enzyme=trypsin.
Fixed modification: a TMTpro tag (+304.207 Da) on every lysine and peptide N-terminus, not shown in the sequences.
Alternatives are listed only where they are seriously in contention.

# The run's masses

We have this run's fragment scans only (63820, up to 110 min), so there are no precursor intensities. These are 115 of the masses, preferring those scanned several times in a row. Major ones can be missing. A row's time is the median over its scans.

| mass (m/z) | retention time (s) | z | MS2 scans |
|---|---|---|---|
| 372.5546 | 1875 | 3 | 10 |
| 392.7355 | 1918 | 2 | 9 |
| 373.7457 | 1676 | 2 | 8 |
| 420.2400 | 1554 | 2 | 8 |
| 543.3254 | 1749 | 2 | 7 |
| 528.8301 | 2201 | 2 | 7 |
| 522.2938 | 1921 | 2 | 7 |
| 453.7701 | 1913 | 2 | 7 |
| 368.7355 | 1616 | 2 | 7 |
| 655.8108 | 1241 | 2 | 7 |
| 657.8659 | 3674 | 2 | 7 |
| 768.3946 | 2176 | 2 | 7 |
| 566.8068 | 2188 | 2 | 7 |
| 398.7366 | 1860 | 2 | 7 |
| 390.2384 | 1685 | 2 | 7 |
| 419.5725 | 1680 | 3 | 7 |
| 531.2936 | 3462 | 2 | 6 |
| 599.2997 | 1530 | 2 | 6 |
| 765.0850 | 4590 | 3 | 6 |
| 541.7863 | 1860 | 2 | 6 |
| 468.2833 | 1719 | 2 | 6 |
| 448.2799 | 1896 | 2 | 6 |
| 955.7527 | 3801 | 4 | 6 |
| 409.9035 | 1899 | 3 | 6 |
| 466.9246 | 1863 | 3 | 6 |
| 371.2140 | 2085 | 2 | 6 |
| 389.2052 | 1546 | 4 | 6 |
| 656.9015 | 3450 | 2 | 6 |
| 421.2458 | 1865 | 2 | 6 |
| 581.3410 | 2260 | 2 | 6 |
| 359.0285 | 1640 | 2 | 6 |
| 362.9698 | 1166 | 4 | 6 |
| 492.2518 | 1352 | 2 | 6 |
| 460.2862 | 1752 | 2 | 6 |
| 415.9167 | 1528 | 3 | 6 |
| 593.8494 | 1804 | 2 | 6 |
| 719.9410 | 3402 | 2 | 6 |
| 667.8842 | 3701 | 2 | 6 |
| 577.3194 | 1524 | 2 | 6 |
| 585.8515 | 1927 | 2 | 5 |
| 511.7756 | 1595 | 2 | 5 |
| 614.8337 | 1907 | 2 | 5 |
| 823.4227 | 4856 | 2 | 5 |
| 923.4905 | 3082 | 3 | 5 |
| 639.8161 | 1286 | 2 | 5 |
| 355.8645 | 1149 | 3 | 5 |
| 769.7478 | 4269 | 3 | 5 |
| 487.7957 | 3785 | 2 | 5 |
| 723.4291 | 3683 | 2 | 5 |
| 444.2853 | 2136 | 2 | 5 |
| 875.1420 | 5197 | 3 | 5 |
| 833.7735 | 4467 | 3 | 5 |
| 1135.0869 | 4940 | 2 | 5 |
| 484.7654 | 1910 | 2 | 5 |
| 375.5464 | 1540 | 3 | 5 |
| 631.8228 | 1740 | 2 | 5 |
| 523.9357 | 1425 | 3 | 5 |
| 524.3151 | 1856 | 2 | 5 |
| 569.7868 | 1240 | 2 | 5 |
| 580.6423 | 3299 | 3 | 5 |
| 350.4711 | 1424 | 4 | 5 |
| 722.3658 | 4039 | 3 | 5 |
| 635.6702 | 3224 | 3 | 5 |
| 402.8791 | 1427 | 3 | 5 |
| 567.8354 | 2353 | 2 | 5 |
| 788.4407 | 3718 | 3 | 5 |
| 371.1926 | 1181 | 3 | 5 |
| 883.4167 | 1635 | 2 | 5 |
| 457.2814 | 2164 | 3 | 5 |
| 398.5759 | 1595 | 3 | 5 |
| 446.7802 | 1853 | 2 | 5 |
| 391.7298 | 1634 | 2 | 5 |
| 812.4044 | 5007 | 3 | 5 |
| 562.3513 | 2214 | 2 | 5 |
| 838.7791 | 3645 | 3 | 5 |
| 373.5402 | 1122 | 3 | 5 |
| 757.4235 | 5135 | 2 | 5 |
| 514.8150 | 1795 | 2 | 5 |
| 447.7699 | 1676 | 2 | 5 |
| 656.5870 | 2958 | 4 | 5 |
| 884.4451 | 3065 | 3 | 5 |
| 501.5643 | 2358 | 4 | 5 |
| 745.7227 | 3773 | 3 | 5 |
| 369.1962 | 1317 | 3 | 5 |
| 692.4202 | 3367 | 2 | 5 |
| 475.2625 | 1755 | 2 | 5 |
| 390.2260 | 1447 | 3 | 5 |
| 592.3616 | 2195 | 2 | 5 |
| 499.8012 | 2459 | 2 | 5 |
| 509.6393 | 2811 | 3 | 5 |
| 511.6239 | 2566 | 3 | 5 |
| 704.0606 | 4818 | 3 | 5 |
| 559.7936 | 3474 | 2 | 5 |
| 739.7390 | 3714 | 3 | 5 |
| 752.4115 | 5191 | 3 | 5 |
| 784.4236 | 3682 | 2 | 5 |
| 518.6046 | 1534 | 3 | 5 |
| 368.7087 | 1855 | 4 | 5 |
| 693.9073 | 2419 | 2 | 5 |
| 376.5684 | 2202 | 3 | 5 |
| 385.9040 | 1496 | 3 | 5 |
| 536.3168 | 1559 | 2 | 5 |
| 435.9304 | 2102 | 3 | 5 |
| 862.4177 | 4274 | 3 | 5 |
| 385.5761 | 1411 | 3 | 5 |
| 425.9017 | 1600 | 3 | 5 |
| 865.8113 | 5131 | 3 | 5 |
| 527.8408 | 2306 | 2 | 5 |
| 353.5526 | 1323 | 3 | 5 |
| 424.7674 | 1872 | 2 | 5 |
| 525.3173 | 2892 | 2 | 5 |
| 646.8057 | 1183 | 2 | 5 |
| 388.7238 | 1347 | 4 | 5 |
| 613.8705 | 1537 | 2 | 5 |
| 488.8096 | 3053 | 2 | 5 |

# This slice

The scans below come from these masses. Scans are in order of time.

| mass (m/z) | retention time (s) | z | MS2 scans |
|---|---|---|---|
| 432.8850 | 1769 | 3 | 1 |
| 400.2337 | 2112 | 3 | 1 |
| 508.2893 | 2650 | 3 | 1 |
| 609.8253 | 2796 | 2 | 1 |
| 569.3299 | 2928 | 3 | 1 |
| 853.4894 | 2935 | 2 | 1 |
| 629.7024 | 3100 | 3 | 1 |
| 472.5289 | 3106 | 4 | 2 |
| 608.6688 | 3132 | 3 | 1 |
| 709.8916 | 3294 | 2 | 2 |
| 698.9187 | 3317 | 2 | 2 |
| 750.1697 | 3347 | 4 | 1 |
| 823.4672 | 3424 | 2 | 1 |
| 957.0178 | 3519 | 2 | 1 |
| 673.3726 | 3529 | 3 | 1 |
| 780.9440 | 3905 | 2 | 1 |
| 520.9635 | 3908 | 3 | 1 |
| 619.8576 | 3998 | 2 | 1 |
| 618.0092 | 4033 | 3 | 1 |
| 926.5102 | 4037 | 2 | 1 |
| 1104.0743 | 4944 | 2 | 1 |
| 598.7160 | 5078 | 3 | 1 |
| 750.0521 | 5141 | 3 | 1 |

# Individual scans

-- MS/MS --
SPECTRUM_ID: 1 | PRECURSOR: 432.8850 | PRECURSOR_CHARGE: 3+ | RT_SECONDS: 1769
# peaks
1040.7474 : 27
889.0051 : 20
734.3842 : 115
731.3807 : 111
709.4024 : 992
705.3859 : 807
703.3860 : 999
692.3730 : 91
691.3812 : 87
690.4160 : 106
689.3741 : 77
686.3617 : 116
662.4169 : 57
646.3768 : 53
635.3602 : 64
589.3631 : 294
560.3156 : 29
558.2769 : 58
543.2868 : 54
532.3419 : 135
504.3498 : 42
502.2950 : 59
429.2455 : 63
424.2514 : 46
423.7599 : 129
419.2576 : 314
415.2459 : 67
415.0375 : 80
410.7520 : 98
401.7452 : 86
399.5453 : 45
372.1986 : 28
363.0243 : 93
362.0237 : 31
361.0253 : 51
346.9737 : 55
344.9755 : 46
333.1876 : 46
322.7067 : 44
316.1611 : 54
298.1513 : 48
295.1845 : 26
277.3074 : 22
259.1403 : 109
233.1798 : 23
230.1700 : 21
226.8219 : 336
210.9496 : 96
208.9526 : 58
Possible identities: not identified

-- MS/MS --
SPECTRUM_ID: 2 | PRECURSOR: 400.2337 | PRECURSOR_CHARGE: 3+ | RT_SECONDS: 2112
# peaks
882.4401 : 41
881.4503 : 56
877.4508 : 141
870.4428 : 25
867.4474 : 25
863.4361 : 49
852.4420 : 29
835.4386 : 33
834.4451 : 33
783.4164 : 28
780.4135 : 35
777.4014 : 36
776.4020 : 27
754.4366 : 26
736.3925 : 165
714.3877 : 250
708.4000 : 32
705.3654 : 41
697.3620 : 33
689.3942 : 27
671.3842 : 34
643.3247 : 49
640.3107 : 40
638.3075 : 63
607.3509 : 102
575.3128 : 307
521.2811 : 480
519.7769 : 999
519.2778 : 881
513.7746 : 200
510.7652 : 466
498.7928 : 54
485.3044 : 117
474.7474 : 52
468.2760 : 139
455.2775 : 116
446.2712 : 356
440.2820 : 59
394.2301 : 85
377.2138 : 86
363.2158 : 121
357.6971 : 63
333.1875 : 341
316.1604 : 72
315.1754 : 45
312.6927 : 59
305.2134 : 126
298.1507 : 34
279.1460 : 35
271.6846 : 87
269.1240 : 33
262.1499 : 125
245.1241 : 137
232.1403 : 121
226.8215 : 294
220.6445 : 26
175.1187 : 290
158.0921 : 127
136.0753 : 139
Possible identities:
1) YRELASR (0.99)
Annotated peaks: 136.0753 (imm. Y) | 158.0921 (y1-NH3) | 175.1187 (y1) | 245.1241 (y2-NH3) | 262.1499 (y2) | 305.2134 (whole tag) | 312.6927 (b2^2) | 315.1754 (y3-H2O) | 316.1604 (y3-NH3) | 333.1875 (y3) | 357.6971 (y6-NH3^2) | 377.2138 (b3^2) | 394.2301 (precursor-H2O^3) | 440.2820 (a1) | 446.2712 (y4) | 468.2760 (b1) | 575.3128 (y5) | 607.3509 (b2-NH3) | 714.3877 (y6-NH3) | 736.3925 (b3-NH3)

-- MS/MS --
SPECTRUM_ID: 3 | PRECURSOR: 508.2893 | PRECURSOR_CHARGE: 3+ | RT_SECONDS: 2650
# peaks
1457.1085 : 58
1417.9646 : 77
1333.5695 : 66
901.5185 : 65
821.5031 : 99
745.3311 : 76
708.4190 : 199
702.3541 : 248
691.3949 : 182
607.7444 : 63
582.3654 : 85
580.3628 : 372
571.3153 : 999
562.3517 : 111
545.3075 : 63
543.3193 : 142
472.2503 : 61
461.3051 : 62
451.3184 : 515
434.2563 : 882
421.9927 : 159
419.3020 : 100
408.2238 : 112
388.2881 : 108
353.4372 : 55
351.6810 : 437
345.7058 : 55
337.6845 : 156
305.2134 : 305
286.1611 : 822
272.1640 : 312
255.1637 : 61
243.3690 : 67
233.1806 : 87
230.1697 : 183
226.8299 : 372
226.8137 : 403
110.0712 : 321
Possible identities:
1) EHMLQQ[Deamidated]K (0.99)
Annotated peaks: 110.0712 (imm. H) | 286.1611 (b2^2) | 305.2134 (whole tag) | 351.6810 (b3^2) | 408.2238 (b4^2) | 434.2563 (b1) | 451.3184 (y1) | 472.2503 (b5^2) | 543.3193 (a2) | 545.3075 (y6^2) | 562.3517 (y2-H2O) | 571.3153 (b2) | 580.3628 (y2) | 691.3949 (y3-NH3) | 702.3541 (b3) | 708.4190 (y3) | 821.5031 (y4)

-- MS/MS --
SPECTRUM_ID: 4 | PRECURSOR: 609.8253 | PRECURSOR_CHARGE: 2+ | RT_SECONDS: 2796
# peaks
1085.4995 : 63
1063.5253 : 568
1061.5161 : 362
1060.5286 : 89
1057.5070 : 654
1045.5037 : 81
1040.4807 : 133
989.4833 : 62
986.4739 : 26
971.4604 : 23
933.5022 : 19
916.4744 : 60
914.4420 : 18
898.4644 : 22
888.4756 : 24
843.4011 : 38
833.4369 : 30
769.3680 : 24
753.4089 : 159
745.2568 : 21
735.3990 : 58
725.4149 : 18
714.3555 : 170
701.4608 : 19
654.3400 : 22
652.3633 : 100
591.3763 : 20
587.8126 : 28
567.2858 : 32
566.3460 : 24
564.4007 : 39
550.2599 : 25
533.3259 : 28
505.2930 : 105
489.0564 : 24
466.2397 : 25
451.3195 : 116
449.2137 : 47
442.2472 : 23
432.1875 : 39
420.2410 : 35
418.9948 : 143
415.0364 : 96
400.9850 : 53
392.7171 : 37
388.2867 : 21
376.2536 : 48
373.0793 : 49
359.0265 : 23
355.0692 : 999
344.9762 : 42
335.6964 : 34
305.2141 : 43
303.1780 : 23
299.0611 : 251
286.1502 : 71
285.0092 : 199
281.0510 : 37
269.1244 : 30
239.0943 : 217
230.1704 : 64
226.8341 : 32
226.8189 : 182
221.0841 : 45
Possible identities:
1) AEFTYQR (0.99)
Annotated peaks: 286.1502 (y2-NH3) | 303.1780 (y2) | 305.2141 (whole tag) | 376.2536 (b1) | 449.2137 (y3-NH3) | 466.2397 (y3) | 505.2930 (b2) | 550.2599 (y4-NH3) | 567.2858 (y4) | 652.3633 (b3) | 714.3555 (y5) | 725.4149 (a4) | 735.3990 (b4-H2O) | 753.4089 (b4) | 843.4011 (y6) | 888.4756 (a5) | 898.4644 (b5-H2O) | 916.4744 (b5)

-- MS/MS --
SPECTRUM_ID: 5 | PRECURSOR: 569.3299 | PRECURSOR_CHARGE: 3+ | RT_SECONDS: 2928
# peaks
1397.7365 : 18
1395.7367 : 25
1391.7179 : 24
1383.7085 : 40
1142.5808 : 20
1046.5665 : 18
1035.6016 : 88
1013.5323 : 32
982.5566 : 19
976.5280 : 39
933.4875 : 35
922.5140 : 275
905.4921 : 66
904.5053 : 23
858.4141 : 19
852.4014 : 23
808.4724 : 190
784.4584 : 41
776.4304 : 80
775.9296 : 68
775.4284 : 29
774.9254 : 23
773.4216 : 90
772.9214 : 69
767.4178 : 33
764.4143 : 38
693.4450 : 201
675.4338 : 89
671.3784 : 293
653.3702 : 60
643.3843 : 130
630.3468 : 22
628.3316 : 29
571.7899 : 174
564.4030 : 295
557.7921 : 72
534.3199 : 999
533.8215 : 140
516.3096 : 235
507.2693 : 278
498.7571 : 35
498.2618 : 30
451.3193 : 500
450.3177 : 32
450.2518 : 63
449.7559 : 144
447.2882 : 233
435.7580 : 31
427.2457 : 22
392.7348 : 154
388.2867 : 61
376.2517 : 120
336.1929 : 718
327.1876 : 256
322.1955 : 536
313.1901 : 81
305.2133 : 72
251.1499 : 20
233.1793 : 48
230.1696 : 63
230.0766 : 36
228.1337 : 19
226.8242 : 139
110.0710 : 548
Possible identities:
1) AASHLNDELK (0.99)
Annotated peaks: 110.0710 (imm. H) | 228.1337 (int(LN)) | 230.0766 (int(ND)) | 251.1499 (int(HL)) | 305.2133 (whole tag) | 327.1876 (b4-H2O^2) | 336.1929 (b4^2) | 376.2517 (b1) | 392.7348 (b5^2) | 447.2882 (b2) | 449.7559 (b6^2) | 451.3193 (y1) | 498.2618 (b7-H2O^2) | 498.7571 (b7-NH3^2) | 507.2693 (b7^2) | 516.3096 (b3-H2O) | 534.3199 (b3) | 564.4030 (y2) | 571.7899 (b8^2) | 628.3316 (b9^2) | 630.3468 (y8^2) | 643.3843 (a4) | 653.3702 (b4-H2O) | 671.3784 (b4) | 675.4338 (y3-H2O) | 693.4450 (y3) | 784.4584 (b5) | 808.4724 (y4) | 904.5053 (y5-H2O) | 905.4921 (y5-NH3) | 922.5140 (y5) | 1013.5323 (b7) | 1035.6016 (y6) | 1142.5808 (b8)

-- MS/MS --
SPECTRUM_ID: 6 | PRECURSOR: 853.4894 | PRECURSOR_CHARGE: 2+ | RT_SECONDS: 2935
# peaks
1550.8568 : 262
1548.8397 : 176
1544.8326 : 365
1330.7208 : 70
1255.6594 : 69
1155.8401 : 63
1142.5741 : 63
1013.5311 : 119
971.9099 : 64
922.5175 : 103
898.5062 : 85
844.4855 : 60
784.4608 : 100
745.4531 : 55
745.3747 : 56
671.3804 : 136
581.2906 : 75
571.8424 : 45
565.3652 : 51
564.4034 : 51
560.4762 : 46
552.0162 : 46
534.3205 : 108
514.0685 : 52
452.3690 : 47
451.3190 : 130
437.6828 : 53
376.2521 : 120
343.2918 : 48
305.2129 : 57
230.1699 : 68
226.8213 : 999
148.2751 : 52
Same neutral mass as scan 5, in a different charge state and at about the same time. Shared peaks include that scan's b3, b4, b5, b7, b8, y1, y2 and y5.
Possible identities:
1) AASHLNDELK (0.99)
Annotated peaks: 305.2129 (whole tag) | 376.2521 (b1) | 451.3190 (y1) | 534.3205 (b3) | 564.4034 (y2) | 671.3804 (b4) | 784.4608 (b5) | 844.4855 (precursor-H2O^2) | 898.5062 (b6) | 922.5175 (y5) | 1013.5311 (b7) | 1142.5741 (b8) | 1255.6594 (b9) | 1330.7208 (y9)

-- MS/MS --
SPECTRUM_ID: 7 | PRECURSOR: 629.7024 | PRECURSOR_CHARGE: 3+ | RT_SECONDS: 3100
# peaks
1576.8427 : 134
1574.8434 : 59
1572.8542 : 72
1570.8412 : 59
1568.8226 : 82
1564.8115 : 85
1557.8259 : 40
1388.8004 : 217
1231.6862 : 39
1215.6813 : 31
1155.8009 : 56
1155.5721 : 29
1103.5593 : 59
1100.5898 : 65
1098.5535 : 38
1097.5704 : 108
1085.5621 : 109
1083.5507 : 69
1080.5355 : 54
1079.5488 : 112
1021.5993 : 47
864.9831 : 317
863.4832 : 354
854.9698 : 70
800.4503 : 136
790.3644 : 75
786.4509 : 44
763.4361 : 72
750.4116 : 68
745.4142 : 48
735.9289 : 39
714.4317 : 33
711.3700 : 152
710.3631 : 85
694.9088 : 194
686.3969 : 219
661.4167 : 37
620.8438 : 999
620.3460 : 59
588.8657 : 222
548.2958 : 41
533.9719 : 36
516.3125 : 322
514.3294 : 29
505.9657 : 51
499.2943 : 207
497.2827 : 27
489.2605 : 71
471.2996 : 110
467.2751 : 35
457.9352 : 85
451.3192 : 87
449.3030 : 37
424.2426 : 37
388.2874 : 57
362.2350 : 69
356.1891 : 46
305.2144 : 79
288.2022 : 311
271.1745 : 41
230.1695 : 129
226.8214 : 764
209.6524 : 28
Possible identities:
1) GHPDLKDVEIR (0.99)
Annotated peaks: 271.1745 (y2-NH3) | 288.2022 (y2) | 305.2144 (whole tag) | 356.1891 (b4^2) | 362.2350 (b1) | 471.2996 (a2) | 499.2943 (b2) | 516.3125 (y4) | 588.8657 (y7^2) | 661.4167 (int(DLK)) | 686.3969 (b7^2) | 694.9088 (y9^2) | 711.3700 (b4) | 735.9289 (b8^2) | 763.4361 (y10^2) | 800.4503 (b9^2) | 1388.8004 (y9)

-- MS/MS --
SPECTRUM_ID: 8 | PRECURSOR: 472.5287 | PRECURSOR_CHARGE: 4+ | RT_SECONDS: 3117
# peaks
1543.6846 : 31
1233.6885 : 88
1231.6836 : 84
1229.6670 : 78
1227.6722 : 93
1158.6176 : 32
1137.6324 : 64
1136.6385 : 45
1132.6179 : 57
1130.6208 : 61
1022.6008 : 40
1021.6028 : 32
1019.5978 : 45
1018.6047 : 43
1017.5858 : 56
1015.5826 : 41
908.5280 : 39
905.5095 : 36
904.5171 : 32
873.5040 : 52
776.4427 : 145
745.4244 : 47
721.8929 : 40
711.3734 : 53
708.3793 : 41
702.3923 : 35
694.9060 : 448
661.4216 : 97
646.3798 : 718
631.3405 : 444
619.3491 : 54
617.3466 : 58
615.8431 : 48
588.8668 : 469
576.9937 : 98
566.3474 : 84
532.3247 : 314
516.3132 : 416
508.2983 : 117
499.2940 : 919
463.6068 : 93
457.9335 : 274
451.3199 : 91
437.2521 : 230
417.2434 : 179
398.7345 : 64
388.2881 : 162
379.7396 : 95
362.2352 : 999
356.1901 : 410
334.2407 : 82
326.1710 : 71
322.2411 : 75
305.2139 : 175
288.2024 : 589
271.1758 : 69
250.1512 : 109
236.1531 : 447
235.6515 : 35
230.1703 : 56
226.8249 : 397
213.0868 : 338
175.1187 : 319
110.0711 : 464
The same neutral mass as scan 7, at another charge and at about the same time. Recurring here: scan 7's b1, b2, b4, b4^2, y2, y4, y7^2 and y9^2.
Possible identities:
1) GHPDLKDVEIR (0.99)
Annotated peaks: 110.0711 (imm. H) | 175.1187 (y1) | 213.0868 (int(PD)) | 250.1512 (b2^2) | 271.1758 (y2-NH3) | 288.2024 (y2) | 305.2139 (whole tag) | 326.1710 (int(PDL)) | 334.2407 (a1) | 356.1901 (b4^2) | 362.2352 (b1) | 417.2434 (y3) | 457.9335 (b7^3) | 463.6068 (y9^3) | 499.2940 (b2) | 516.3132 (y4) | 532.3247 (y6^2) | 588.8668 (y7^2) | 631.3405 (y5) | 646.3798 (y8^2) | 661.4216 (int(DLK)) | 694.9060 (y9^2) | 711.3734 (b4) | 776.4427 (int(DLKD)) | 873.5040 (int(PDLKD))

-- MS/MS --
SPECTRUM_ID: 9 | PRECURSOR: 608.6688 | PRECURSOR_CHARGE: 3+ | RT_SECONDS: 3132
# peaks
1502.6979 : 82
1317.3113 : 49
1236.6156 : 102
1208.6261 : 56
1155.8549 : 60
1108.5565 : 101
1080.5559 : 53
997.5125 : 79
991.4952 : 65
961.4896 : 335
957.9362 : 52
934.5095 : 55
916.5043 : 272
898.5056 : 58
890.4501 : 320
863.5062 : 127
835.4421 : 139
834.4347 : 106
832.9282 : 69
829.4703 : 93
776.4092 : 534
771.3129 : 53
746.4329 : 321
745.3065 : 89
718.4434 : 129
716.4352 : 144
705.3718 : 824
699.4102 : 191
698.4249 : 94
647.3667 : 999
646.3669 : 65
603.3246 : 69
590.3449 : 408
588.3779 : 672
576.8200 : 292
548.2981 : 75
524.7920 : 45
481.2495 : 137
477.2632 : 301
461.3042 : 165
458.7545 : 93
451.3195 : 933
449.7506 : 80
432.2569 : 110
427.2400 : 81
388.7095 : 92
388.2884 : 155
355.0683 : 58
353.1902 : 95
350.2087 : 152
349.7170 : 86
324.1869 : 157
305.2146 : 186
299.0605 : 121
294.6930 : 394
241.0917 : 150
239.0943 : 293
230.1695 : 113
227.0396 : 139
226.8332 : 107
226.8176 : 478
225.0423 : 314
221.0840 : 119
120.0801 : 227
Possible identities:
1) GDIDANAFQHK (0.99)
Annotated peaks: 120.0801 (imm. F) | 294.6930 (y2^2) | 305.2146 (whole tag) | 350.2087 (y3-NH3^2) | 432.2569 (y4^2) | 451.3195 (y1) | 477.2632 (b2) | 524.7920 (y6^2) | 588.3779 (y2) | 590.3449 (b3) | 698.4249 (y3-H2O) | 699.4102 (y3-NH3) | 705.3718 (b4) | 716.4352 (y3) | 776.4092 (b5) | 863.5062 (y4) | 890.4501 (b6) | 961.4896 (b7) | 1080.5559 (a8) | 1108.5565 (b8) | 1208.6261 (a9) | 1236.6156 (b9)

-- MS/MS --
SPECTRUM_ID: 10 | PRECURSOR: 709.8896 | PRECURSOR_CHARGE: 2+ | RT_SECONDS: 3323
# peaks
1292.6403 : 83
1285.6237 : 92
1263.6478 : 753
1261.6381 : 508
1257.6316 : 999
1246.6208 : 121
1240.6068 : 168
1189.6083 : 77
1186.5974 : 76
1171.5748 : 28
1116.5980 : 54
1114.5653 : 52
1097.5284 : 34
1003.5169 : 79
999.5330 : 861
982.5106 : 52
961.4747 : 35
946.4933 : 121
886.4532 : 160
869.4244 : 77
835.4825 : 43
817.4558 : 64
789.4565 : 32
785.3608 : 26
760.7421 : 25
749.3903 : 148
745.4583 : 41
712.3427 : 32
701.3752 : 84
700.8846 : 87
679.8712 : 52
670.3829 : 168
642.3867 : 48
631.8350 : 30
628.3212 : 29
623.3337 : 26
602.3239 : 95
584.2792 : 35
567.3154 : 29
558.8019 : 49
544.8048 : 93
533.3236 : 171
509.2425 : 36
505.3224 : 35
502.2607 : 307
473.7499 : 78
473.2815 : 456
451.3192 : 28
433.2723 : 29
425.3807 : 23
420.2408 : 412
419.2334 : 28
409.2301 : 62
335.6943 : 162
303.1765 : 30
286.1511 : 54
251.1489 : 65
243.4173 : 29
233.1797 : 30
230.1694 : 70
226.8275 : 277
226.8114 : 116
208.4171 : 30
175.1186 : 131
Possible identities:
1) DIHFEGLQR (0.99)
Annotated peaks: 175.1186 (y1) | 251.1489 (int(IH)) | 286.1511 (y2-NH3) | 303.1765 (y2) | 409.2301 (b4^2) | 420.2408 (b1) | 473.2815 (y4) | 473.7499 (b5^2) | 502.2607 (b6^2) | 533.3236 (b2) | 558.8019 (b7^2) | 602.3239 (y5) | 642.3867 (a3) | 670.3829 (b3) | 700.8846 (precursor-H2O^2) | 701.3752 (precursor-NH3^2) | 749.3903 (y6) | 789.4565 (a4) | 817.4558 (b4) | 869.4244 (y7-NH3) | 886.4532 (y7) | 946.4933 (b5) | 982.5106 (y8-NH3) | 999.5330 (y8) | 1003.5169 (b6) | 1116.5980 (b7)

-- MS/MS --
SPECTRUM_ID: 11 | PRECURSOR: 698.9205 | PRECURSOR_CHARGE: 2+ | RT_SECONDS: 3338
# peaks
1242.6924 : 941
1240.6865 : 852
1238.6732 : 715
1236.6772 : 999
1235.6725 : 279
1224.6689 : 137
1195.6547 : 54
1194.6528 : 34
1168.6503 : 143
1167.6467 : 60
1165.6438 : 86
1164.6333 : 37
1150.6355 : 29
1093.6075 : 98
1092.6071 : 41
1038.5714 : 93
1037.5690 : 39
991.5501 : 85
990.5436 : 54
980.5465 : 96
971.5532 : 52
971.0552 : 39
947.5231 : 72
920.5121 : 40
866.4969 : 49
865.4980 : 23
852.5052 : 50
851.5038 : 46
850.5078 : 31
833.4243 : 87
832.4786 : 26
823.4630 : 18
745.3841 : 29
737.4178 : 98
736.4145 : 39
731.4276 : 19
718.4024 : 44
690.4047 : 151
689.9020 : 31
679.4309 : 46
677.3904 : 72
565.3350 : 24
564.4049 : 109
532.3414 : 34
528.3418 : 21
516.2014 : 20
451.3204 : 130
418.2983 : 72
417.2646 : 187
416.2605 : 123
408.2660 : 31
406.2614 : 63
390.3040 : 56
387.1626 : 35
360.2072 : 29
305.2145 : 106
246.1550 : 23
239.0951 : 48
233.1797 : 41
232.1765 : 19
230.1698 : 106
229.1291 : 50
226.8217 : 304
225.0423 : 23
Possible identities:
1) LNGEDLK (0.90)
Annotated peaks: 305.2145 (whole tag) | 390.3040 (a1) | 418.2983 (b1) | 451.3204 (y1) | 532.3414 (b2) | 564.4049 (y2) | 679.4309 (y3) | 690.4047 (precursor-NH3^2) | 718.4024 (b4) | 833.4243 (b5) | 865.4980 (y5)

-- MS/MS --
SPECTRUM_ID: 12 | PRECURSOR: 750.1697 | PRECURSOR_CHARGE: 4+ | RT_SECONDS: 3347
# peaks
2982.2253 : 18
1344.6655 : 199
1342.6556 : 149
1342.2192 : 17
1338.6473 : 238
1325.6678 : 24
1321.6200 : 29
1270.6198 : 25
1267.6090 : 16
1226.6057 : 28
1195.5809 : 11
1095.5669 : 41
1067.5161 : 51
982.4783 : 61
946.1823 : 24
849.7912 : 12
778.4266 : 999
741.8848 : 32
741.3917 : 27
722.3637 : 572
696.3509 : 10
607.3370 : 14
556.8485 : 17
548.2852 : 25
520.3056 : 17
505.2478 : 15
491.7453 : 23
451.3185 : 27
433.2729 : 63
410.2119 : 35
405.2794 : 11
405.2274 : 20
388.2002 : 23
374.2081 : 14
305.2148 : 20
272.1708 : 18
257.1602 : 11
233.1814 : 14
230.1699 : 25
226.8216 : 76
Possible identities:
1) EFDSNKDNVIDKNDK (0.60)
2) something else (0.40)
Annotated peaks: 305.2148 (whole tag) | 451.3185 (y1) | 556.8485 (y4^2) | 696.3509 (b3) | 849.7912 (b14^3)
Likely interfering peptide: QSSDPYIMVR/2 at m/z 750.40, with 405.2274 (y3) | 520.3056 (b2) | 607.3370 (b3) | 722.3637 (b4) | 778.4266 (y6) | 982.4783 (b6) | 1067.5161 (y9) | 1095.5669 (b7) | 1226.6057 (b8) | 1325.6678 (b9)

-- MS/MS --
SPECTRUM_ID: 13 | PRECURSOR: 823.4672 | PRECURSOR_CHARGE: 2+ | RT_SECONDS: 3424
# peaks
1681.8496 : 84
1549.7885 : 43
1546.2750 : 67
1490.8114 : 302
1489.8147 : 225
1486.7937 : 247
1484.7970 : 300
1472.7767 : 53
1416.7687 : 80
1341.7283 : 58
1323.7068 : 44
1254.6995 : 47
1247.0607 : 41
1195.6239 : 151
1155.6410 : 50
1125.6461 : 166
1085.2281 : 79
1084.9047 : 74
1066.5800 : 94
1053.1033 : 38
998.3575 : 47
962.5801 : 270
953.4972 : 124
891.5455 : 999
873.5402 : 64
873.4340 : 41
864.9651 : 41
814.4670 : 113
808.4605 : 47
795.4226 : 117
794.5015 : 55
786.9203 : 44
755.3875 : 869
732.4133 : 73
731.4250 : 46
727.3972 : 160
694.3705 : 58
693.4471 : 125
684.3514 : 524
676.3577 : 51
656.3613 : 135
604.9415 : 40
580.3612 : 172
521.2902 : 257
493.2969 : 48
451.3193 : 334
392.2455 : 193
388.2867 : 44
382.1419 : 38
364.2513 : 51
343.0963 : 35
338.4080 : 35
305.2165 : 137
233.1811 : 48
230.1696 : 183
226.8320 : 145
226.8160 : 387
Possible identities:
1) SEYAPTLEK (0.99)
Annotated peaks: 305.2165 (whole tag) | 364.2513 (a1) | 392.2455 (b1) | 451.3193 (y1) | 493.2969 (a2) | 521.2902 (b2) | 580.3612 (y2) | 656.3613 (a3) | 684.3514 (b3) | 693.4471 (y3) | 727.3972 (a4) | 755.3875 (b4) | 794.5015 (y4) | 814.4670 (precursor-H2O^2) | 873.5402 (y5-H2O) | 891.5455 (y5) | 953.4972 (b6) | 962.5801 (y6) | 1066.5800 (b7) | 1125.6461 (y7) | 1195.6239 (b8) | 1254.6995 (y8)

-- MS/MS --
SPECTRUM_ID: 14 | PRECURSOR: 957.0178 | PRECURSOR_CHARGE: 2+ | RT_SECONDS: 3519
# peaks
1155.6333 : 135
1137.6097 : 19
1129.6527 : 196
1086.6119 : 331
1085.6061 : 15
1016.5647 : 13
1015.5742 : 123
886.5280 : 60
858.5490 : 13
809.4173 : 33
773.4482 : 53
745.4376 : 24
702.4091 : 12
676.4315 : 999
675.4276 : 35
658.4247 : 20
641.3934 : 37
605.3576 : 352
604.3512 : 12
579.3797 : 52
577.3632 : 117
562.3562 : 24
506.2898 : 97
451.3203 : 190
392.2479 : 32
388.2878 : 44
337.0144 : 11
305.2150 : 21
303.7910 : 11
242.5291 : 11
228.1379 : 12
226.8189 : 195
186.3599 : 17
Possible identities: no confident match

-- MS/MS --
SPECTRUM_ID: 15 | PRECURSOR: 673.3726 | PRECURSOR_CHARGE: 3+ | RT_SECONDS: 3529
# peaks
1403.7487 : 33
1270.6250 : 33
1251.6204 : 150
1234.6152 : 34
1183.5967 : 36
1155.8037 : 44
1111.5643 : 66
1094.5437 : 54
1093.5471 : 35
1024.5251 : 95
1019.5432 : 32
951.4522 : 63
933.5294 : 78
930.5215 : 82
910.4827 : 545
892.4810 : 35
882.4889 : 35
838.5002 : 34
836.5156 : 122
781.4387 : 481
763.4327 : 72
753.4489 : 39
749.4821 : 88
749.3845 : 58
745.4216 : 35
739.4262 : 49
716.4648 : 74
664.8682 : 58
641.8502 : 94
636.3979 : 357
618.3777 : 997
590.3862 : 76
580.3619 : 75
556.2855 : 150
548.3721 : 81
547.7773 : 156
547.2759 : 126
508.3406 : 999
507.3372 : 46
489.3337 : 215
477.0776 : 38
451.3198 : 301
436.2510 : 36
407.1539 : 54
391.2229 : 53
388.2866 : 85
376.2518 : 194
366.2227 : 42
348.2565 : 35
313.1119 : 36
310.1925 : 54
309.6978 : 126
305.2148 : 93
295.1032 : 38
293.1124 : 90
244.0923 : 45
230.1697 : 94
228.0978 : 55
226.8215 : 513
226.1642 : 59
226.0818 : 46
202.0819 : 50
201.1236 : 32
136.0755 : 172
Possible identities:
1) ALEYENSASLQGK (0.99)
Annotated peaks: 136.0755 (imm. Y) | 201.1236 (int(SL)) | 202.0819 (int(NS)) | 226.0818 (int(EN-H2O)) | 226.1642 (y1^2) | 244.0923 (int(EN)) | 293.1124 (int(EY)) | 305.2148 (whole tag) | 310.1925 (y3-NH3^2) | 348.2565 (a1) | 376.2518 (b1) | 407.1539 (int(YEN)) | 451.3198 (y1) | 489.3337 (b2) | 508.3406 (y2) | 590.3862 (a3) | 618.3777 (b3) | 636.3979 (y3) | 749.4821 (y4) | 753.4489 (a4) | 763.4327 (b4-H2O) | 781.4387 (b4) | 836.5156 (y5) | 882.4889 (a5) | 910.4827 (b5) | 1024.5251 (b6) | 1093.5471 (b7-H2O) | 1111.5643 (b7) | 1251.6204 (b9-H2O)

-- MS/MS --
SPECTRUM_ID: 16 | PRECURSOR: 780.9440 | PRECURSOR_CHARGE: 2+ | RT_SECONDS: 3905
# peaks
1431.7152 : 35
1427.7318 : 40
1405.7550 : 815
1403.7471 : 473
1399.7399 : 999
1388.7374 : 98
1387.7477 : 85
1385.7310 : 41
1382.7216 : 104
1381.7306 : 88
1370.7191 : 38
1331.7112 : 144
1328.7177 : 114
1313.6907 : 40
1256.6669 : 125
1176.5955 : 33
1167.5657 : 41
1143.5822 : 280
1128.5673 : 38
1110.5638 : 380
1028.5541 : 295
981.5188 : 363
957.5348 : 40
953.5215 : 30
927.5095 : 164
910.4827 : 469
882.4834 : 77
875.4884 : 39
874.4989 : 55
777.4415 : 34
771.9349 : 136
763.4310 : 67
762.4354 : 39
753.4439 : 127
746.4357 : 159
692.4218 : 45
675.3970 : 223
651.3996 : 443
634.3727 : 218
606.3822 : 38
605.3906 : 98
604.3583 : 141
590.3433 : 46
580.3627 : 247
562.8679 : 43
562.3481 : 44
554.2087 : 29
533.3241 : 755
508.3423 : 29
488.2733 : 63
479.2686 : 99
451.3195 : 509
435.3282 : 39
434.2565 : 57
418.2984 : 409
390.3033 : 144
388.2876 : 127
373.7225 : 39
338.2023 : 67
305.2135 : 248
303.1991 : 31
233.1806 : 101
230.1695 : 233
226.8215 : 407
Possible identities:
1) LDTFEAEK (0.99)
Annotated peaks: 305.2135 (whole tag) | 390.3033 (a1) | 418.2984 (b1) | 451.3195 (y1) | 533.3241 (b2) | 562.3481 (y2-H2O) | 580.3627 (y2) | 606.3822 (a3) | 634.3727 (b3) | 651.3996 (y3) | 762.4354 (y4-H2O) | 763.4310 (b4-H2O) | 771.9349 (precursor-H2O^2) | 882.4834 (a5) | 910.4827 (b5) | 927.5095 (y5) | 953.5215 (a6) | 981.5188 (b6) | 1028.5541 (y6) | 1110.5638 (b7) | 1143.5822 (y7)

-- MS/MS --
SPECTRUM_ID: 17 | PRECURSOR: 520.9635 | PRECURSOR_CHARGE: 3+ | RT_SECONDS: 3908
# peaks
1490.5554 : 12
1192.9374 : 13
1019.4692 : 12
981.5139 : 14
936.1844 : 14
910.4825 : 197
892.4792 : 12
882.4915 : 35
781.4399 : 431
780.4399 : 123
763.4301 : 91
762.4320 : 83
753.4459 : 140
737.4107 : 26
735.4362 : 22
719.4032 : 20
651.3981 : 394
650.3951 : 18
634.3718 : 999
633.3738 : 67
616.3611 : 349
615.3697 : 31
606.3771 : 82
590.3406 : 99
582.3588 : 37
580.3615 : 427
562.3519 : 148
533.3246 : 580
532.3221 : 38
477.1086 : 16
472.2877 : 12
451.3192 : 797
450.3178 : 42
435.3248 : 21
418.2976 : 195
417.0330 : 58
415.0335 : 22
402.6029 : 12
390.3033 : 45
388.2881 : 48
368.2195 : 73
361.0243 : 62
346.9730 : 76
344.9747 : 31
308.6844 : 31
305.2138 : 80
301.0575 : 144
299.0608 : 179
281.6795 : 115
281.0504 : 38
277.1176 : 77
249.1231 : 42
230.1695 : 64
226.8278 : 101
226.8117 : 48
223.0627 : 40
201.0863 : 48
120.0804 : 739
Same neutral mass as scan 16, at another charge and at about the same time. Shared peaks include that scan's b1, b2, b3, b5, b6, y1, y2 and y3.
Possible identities:
1) LDTFEAEK (0.99)
Annotated peaks: 120.0804 (imm. F) | 201.0863 (int(EA)) | 249.1231 (int(TF)) | 277.1176 (int(FE)) | 281.6795 (y2-H2O^2) | 305.2138 (whole tag) | 390.3033 (a1) | 418.2976 (b1) | 451.3192 (y1) | 533.3246 (b2) | 562.3519 (y2-H2O) | 580.3615 (y2) | 606.3771 (a3) | 616.3611 (b3-H2O) | 634.3718 (b3) | 651.3981 (y3) | 753.4459 (a4) | 762.4320 (y4-H2O) | 763.4301 (b4-H2O) | 780.4399 (y4) | 781.4399 (b4) | 882.4915 (a5) | 892.4792 (b5-H2O) | 910.4825 (b5) | 981.5139 (b6)

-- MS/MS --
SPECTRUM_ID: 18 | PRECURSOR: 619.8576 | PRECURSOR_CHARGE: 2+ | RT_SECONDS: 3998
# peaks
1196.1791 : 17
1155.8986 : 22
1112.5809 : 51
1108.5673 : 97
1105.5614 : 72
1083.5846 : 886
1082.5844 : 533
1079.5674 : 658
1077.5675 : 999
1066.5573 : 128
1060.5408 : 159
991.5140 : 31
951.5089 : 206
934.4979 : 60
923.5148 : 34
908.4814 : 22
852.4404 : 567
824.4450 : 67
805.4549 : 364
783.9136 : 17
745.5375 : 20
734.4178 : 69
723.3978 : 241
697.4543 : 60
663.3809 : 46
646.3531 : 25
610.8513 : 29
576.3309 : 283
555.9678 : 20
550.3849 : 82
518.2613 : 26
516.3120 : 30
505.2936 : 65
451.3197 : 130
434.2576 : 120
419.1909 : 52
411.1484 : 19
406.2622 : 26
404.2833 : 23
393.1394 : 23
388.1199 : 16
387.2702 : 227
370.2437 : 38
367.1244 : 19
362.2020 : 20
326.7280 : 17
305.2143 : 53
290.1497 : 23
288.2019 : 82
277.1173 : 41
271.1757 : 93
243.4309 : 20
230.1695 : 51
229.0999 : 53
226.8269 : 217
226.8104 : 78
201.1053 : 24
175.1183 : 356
Possible identities:
1) EAAFEVLR (0.99)
Annotated peaks: 175.1183 (y1) | 271.1757 (y2-NH3) | 288.2019 (y2) | 290.1497 (int(AAF)) | 305.2143 (whole tag) | 370.2437 (y3-NH3) | 387.2702 (y3) | 406.2622 (a1) | 419.1909 (int(AAFE)) | 434.2576 (b1) | 505.2936 (b2) | 516.3120 (y4) | 576.3309 (b3) | 610.8513 (precursor-H2O^2) | 646.3531 (y5-NH3) | 663.3809 (y5) | 723.3978 (b4) | 734.4178 (y6) | 805.4549 (y7) | 824.4450 (a5) | 852.4404 (b5) | 923.5148 (a6) | 951.5089 (b6)

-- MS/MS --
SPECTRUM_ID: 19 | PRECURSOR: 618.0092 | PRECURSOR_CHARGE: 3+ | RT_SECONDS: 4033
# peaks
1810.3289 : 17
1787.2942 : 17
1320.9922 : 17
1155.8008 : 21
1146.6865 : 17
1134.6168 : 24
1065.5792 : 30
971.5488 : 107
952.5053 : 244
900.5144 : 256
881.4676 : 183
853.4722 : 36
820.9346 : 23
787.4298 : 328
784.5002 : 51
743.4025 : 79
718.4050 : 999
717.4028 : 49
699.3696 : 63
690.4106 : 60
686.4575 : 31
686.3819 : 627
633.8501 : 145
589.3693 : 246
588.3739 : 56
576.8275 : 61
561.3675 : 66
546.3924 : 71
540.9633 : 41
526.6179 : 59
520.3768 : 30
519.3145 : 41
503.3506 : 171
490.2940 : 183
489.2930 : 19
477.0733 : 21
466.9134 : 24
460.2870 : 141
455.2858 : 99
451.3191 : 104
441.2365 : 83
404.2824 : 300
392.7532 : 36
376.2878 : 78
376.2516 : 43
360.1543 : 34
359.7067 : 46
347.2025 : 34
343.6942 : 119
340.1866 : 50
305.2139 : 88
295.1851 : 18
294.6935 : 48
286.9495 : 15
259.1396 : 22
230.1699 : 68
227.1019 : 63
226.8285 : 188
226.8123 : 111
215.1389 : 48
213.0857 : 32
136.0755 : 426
Possible identities:
1) AGGVEYAITPEIATR (0.99)
Annotated peaks: 136.0755 (imm. Y) | 215.1389 (int(IT)) | 227.1019 (int(PE)) | 259.1396 (y2-NH3) | 305.2139 (whole tag) | 340.1866 (int(PEI)) | 343.6942 (y6^2) | 347.2025 (y3) | 376.2516 (b1) | 441.2365 (int(ITPE)) | 460.2870 (y4) | 490.2940 (b3) | 686.3819 (y6) | 690.4106 (a5) | 718.4050 (b5) | 787.4298 (y7) | 853.4722 (a6) | 881.4676 (b6) | 900.5144 (y8) | 952.5053 (b7) | 971.5488 (y9) | 1065.5792 (b8) | 1134.6168 (y10)

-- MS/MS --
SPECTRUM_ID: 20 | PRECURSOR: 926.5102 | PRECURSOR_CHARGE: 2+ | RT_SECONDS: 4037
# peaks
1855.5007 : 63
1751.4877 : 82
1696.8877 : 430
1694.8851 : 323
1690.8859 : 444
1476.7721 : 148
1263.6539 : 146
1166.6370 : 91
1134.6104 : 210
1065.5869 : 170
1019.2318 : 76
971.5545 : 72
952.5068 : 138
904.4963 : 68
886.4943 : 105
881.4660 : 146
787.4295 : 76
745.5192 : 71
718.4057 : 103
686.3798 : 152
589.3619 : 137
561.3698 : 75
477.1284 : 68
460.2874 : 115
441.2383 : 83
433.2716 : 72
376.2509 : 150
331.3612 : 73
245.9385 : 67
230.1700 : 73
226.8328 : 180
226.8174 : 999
The same neutral mass as scan 19, in a different charge state and at about the same time. The peaks in common include that scan's b6, b7, b8, y4, y6, y7, y9 and y10.
Possible identities:
1) AGGVEYAITPEIATR (0.99)
Annotated peaks: 376.2509 (b1) | 433.2716 (b2) | 460.2874 (y4) | 561.3698 (a4) | 589.3619 (b4) | 686.3798 (y6) | 718.4057 (b5) | 787.4295 (y7) | 881.4660 (b6) | 952.5068 (b7) | 971.5545 (y9) | 1065.5869 (b8) | 1134.6104 (y10) | 1166.6370 (b9) | 1263.6539 (y11) | 1476.7721 (y14)

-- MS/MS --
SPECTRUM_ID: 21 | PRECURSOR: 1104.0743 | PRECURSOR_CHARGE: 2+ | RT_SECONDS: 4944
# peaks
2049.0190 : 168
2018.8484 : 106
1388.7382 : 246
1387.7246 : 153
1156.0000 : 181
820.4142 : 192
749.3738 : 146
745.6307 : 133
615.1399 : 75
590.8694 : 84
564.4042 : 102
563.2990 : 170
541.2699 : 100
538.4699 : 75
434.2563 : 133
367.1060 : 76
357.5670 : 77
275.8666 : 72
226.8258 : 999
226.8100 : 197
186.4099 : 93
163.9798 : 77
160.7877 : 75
Possible identities:
1) EEWAPFSQQEVAAAIAR (0.90)
Annotated peaks: 434.2563 (b1) | 563.2990 (b2) | 749.3738 (b3) | 820.4142 (b4) | 1387.7246 (y13) | 1388.7382 (y13 isotope)

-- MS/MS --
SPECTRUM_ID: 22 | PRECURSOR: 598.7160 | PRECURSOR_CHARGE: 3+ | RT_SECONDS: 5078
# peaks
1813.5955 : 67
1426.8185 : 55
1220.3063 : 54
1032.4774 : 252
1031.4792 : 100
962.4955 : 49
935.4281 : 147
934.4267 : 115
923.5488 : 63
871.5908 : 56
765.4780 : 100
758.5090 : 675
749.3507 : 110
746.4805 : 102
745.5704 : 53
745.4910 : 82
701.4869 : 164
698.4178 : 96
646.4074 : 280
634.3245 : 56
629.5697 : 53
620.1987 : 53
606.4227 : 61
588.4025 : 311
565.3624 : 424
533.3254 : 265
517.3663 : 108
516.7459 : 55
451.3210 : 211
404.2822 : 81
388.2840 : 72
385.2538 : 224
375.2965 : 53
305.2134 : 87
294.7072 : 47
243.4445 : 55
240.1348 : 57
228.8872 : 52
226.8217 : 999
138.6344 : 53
Possible identities:
1) VLALGISASLNK (0.99)
Annotated peaks: 305.2134 (whole tag) | 404.2822 (b1) | 451.3210 (y1) | 517.3663 (b2) | 565.3624 (y2) | 588.4025 (b3) | 701.4869 (b4) | 758.5090 (b5) | 765.4780 (y4) | 871.5908 (b6) | 923.5488 (y6)

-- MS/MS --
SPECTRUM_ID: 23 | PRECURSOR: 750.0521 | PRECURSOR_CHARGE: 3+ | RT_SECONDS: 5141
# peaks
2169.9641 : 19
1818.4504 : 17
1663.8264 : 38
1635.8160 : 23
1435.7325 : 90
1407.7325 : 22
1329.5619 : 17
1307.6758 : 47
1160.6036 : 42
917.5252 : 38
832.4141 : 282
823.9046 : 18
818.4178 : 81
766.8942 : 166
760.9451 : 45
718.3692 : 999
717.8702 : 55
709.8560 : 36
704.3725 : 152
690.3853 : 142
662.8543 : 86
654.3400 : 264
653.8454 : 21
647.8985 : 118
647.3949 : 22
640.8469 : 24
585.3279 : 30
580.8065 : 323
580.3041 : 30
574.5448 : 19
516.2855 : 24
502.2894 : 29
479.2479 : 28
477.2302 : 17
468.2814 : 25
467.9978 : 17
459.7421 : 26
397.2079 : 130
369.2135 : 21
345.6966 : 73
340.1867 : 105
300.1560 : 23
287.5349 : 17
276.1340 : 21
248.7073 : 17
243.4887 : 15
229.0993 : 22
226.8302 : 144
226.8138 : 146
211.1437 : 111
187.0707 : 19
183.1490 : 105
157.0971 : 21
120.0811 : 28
Possible identities:
1) RNDPMLEFQPMPLEGVA (0.99)
Annotated peaks: 120.0811 (imm. F) | 157.0971 (int(GV)) | 183.1490 (int(PL-CO)) | 187.0707 (int(EG)) | 211.1437 (int(PL)) | 229.0993 (int(PM)) | 276.1340 (int(FQ)) | 300.1560 (int(LEG)) | 340.1867 (int(PLE)) | 345.6966 (b3^2) | 397.2079 (int(PLEG)) | 459.7421 (b5^2) | 516.2855 (b6^2) | 580.8065 (b7^2) | 585.3279 (y6) | 654.3400 (b8^2) | 690.3853 (b3) | 709.8560 (b9-NH3^2) | 718.3692 (b9^2) | 766.8942 (b10^2) | 823.9046 (b11-NH3^2) | 832.4141 (b11^2) | 1160.6036 (b7) | 1307.6758 (b8) | 1407.7325 (a9) | 1435.7325 (b9) | 1663.8264 (b11)

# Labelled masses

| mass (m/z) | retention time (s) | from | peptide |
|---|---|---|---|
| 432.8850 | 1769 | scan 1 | unknown |
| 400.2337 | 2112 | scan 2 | YRELASR |
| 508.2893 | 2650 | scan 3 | EHMLQQ[Deamidated]K |
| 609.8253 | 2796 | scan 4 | AEFTYQR |
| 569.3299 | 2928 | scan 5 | AASHLNDELK |
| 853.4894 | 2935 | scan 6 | AASHLNDELK |
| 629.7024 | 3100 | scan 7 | GHPDLKDVEIR |
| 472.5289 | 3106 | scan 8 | GHPDLKDVEIR |
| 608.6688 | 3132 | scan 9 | GDIDANAFQHK |
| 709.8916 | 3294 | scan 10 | DIHFEGLQR |
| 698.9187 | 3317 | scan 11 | LNGEDLK |
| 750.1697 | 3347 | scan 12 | EFDSNKDNVIDKNDK (uncertain) |
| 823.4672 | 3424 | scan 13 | SEYAPTLEK |
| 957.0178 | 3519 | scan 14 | unknown |
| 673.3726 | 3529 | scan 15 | ALEYENSASLQGK |
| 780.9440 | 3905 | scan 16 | LDTFEAEK |
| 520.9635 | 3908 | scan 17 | LDTFEAEK |
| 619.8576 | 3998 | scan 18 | EAAFEVLR |
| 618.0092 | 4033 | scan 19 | AGGVEYAITPEIATR |
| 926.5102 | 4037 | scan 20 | AGGVEYAITPEIATR |
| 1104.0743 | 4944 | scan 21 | EEWAPFSQQEVAAAIAR |
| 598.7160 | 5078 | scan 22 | VLALGISASLNK |
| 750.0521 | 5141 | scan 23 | RNDPMLEFQPMPLEGVA |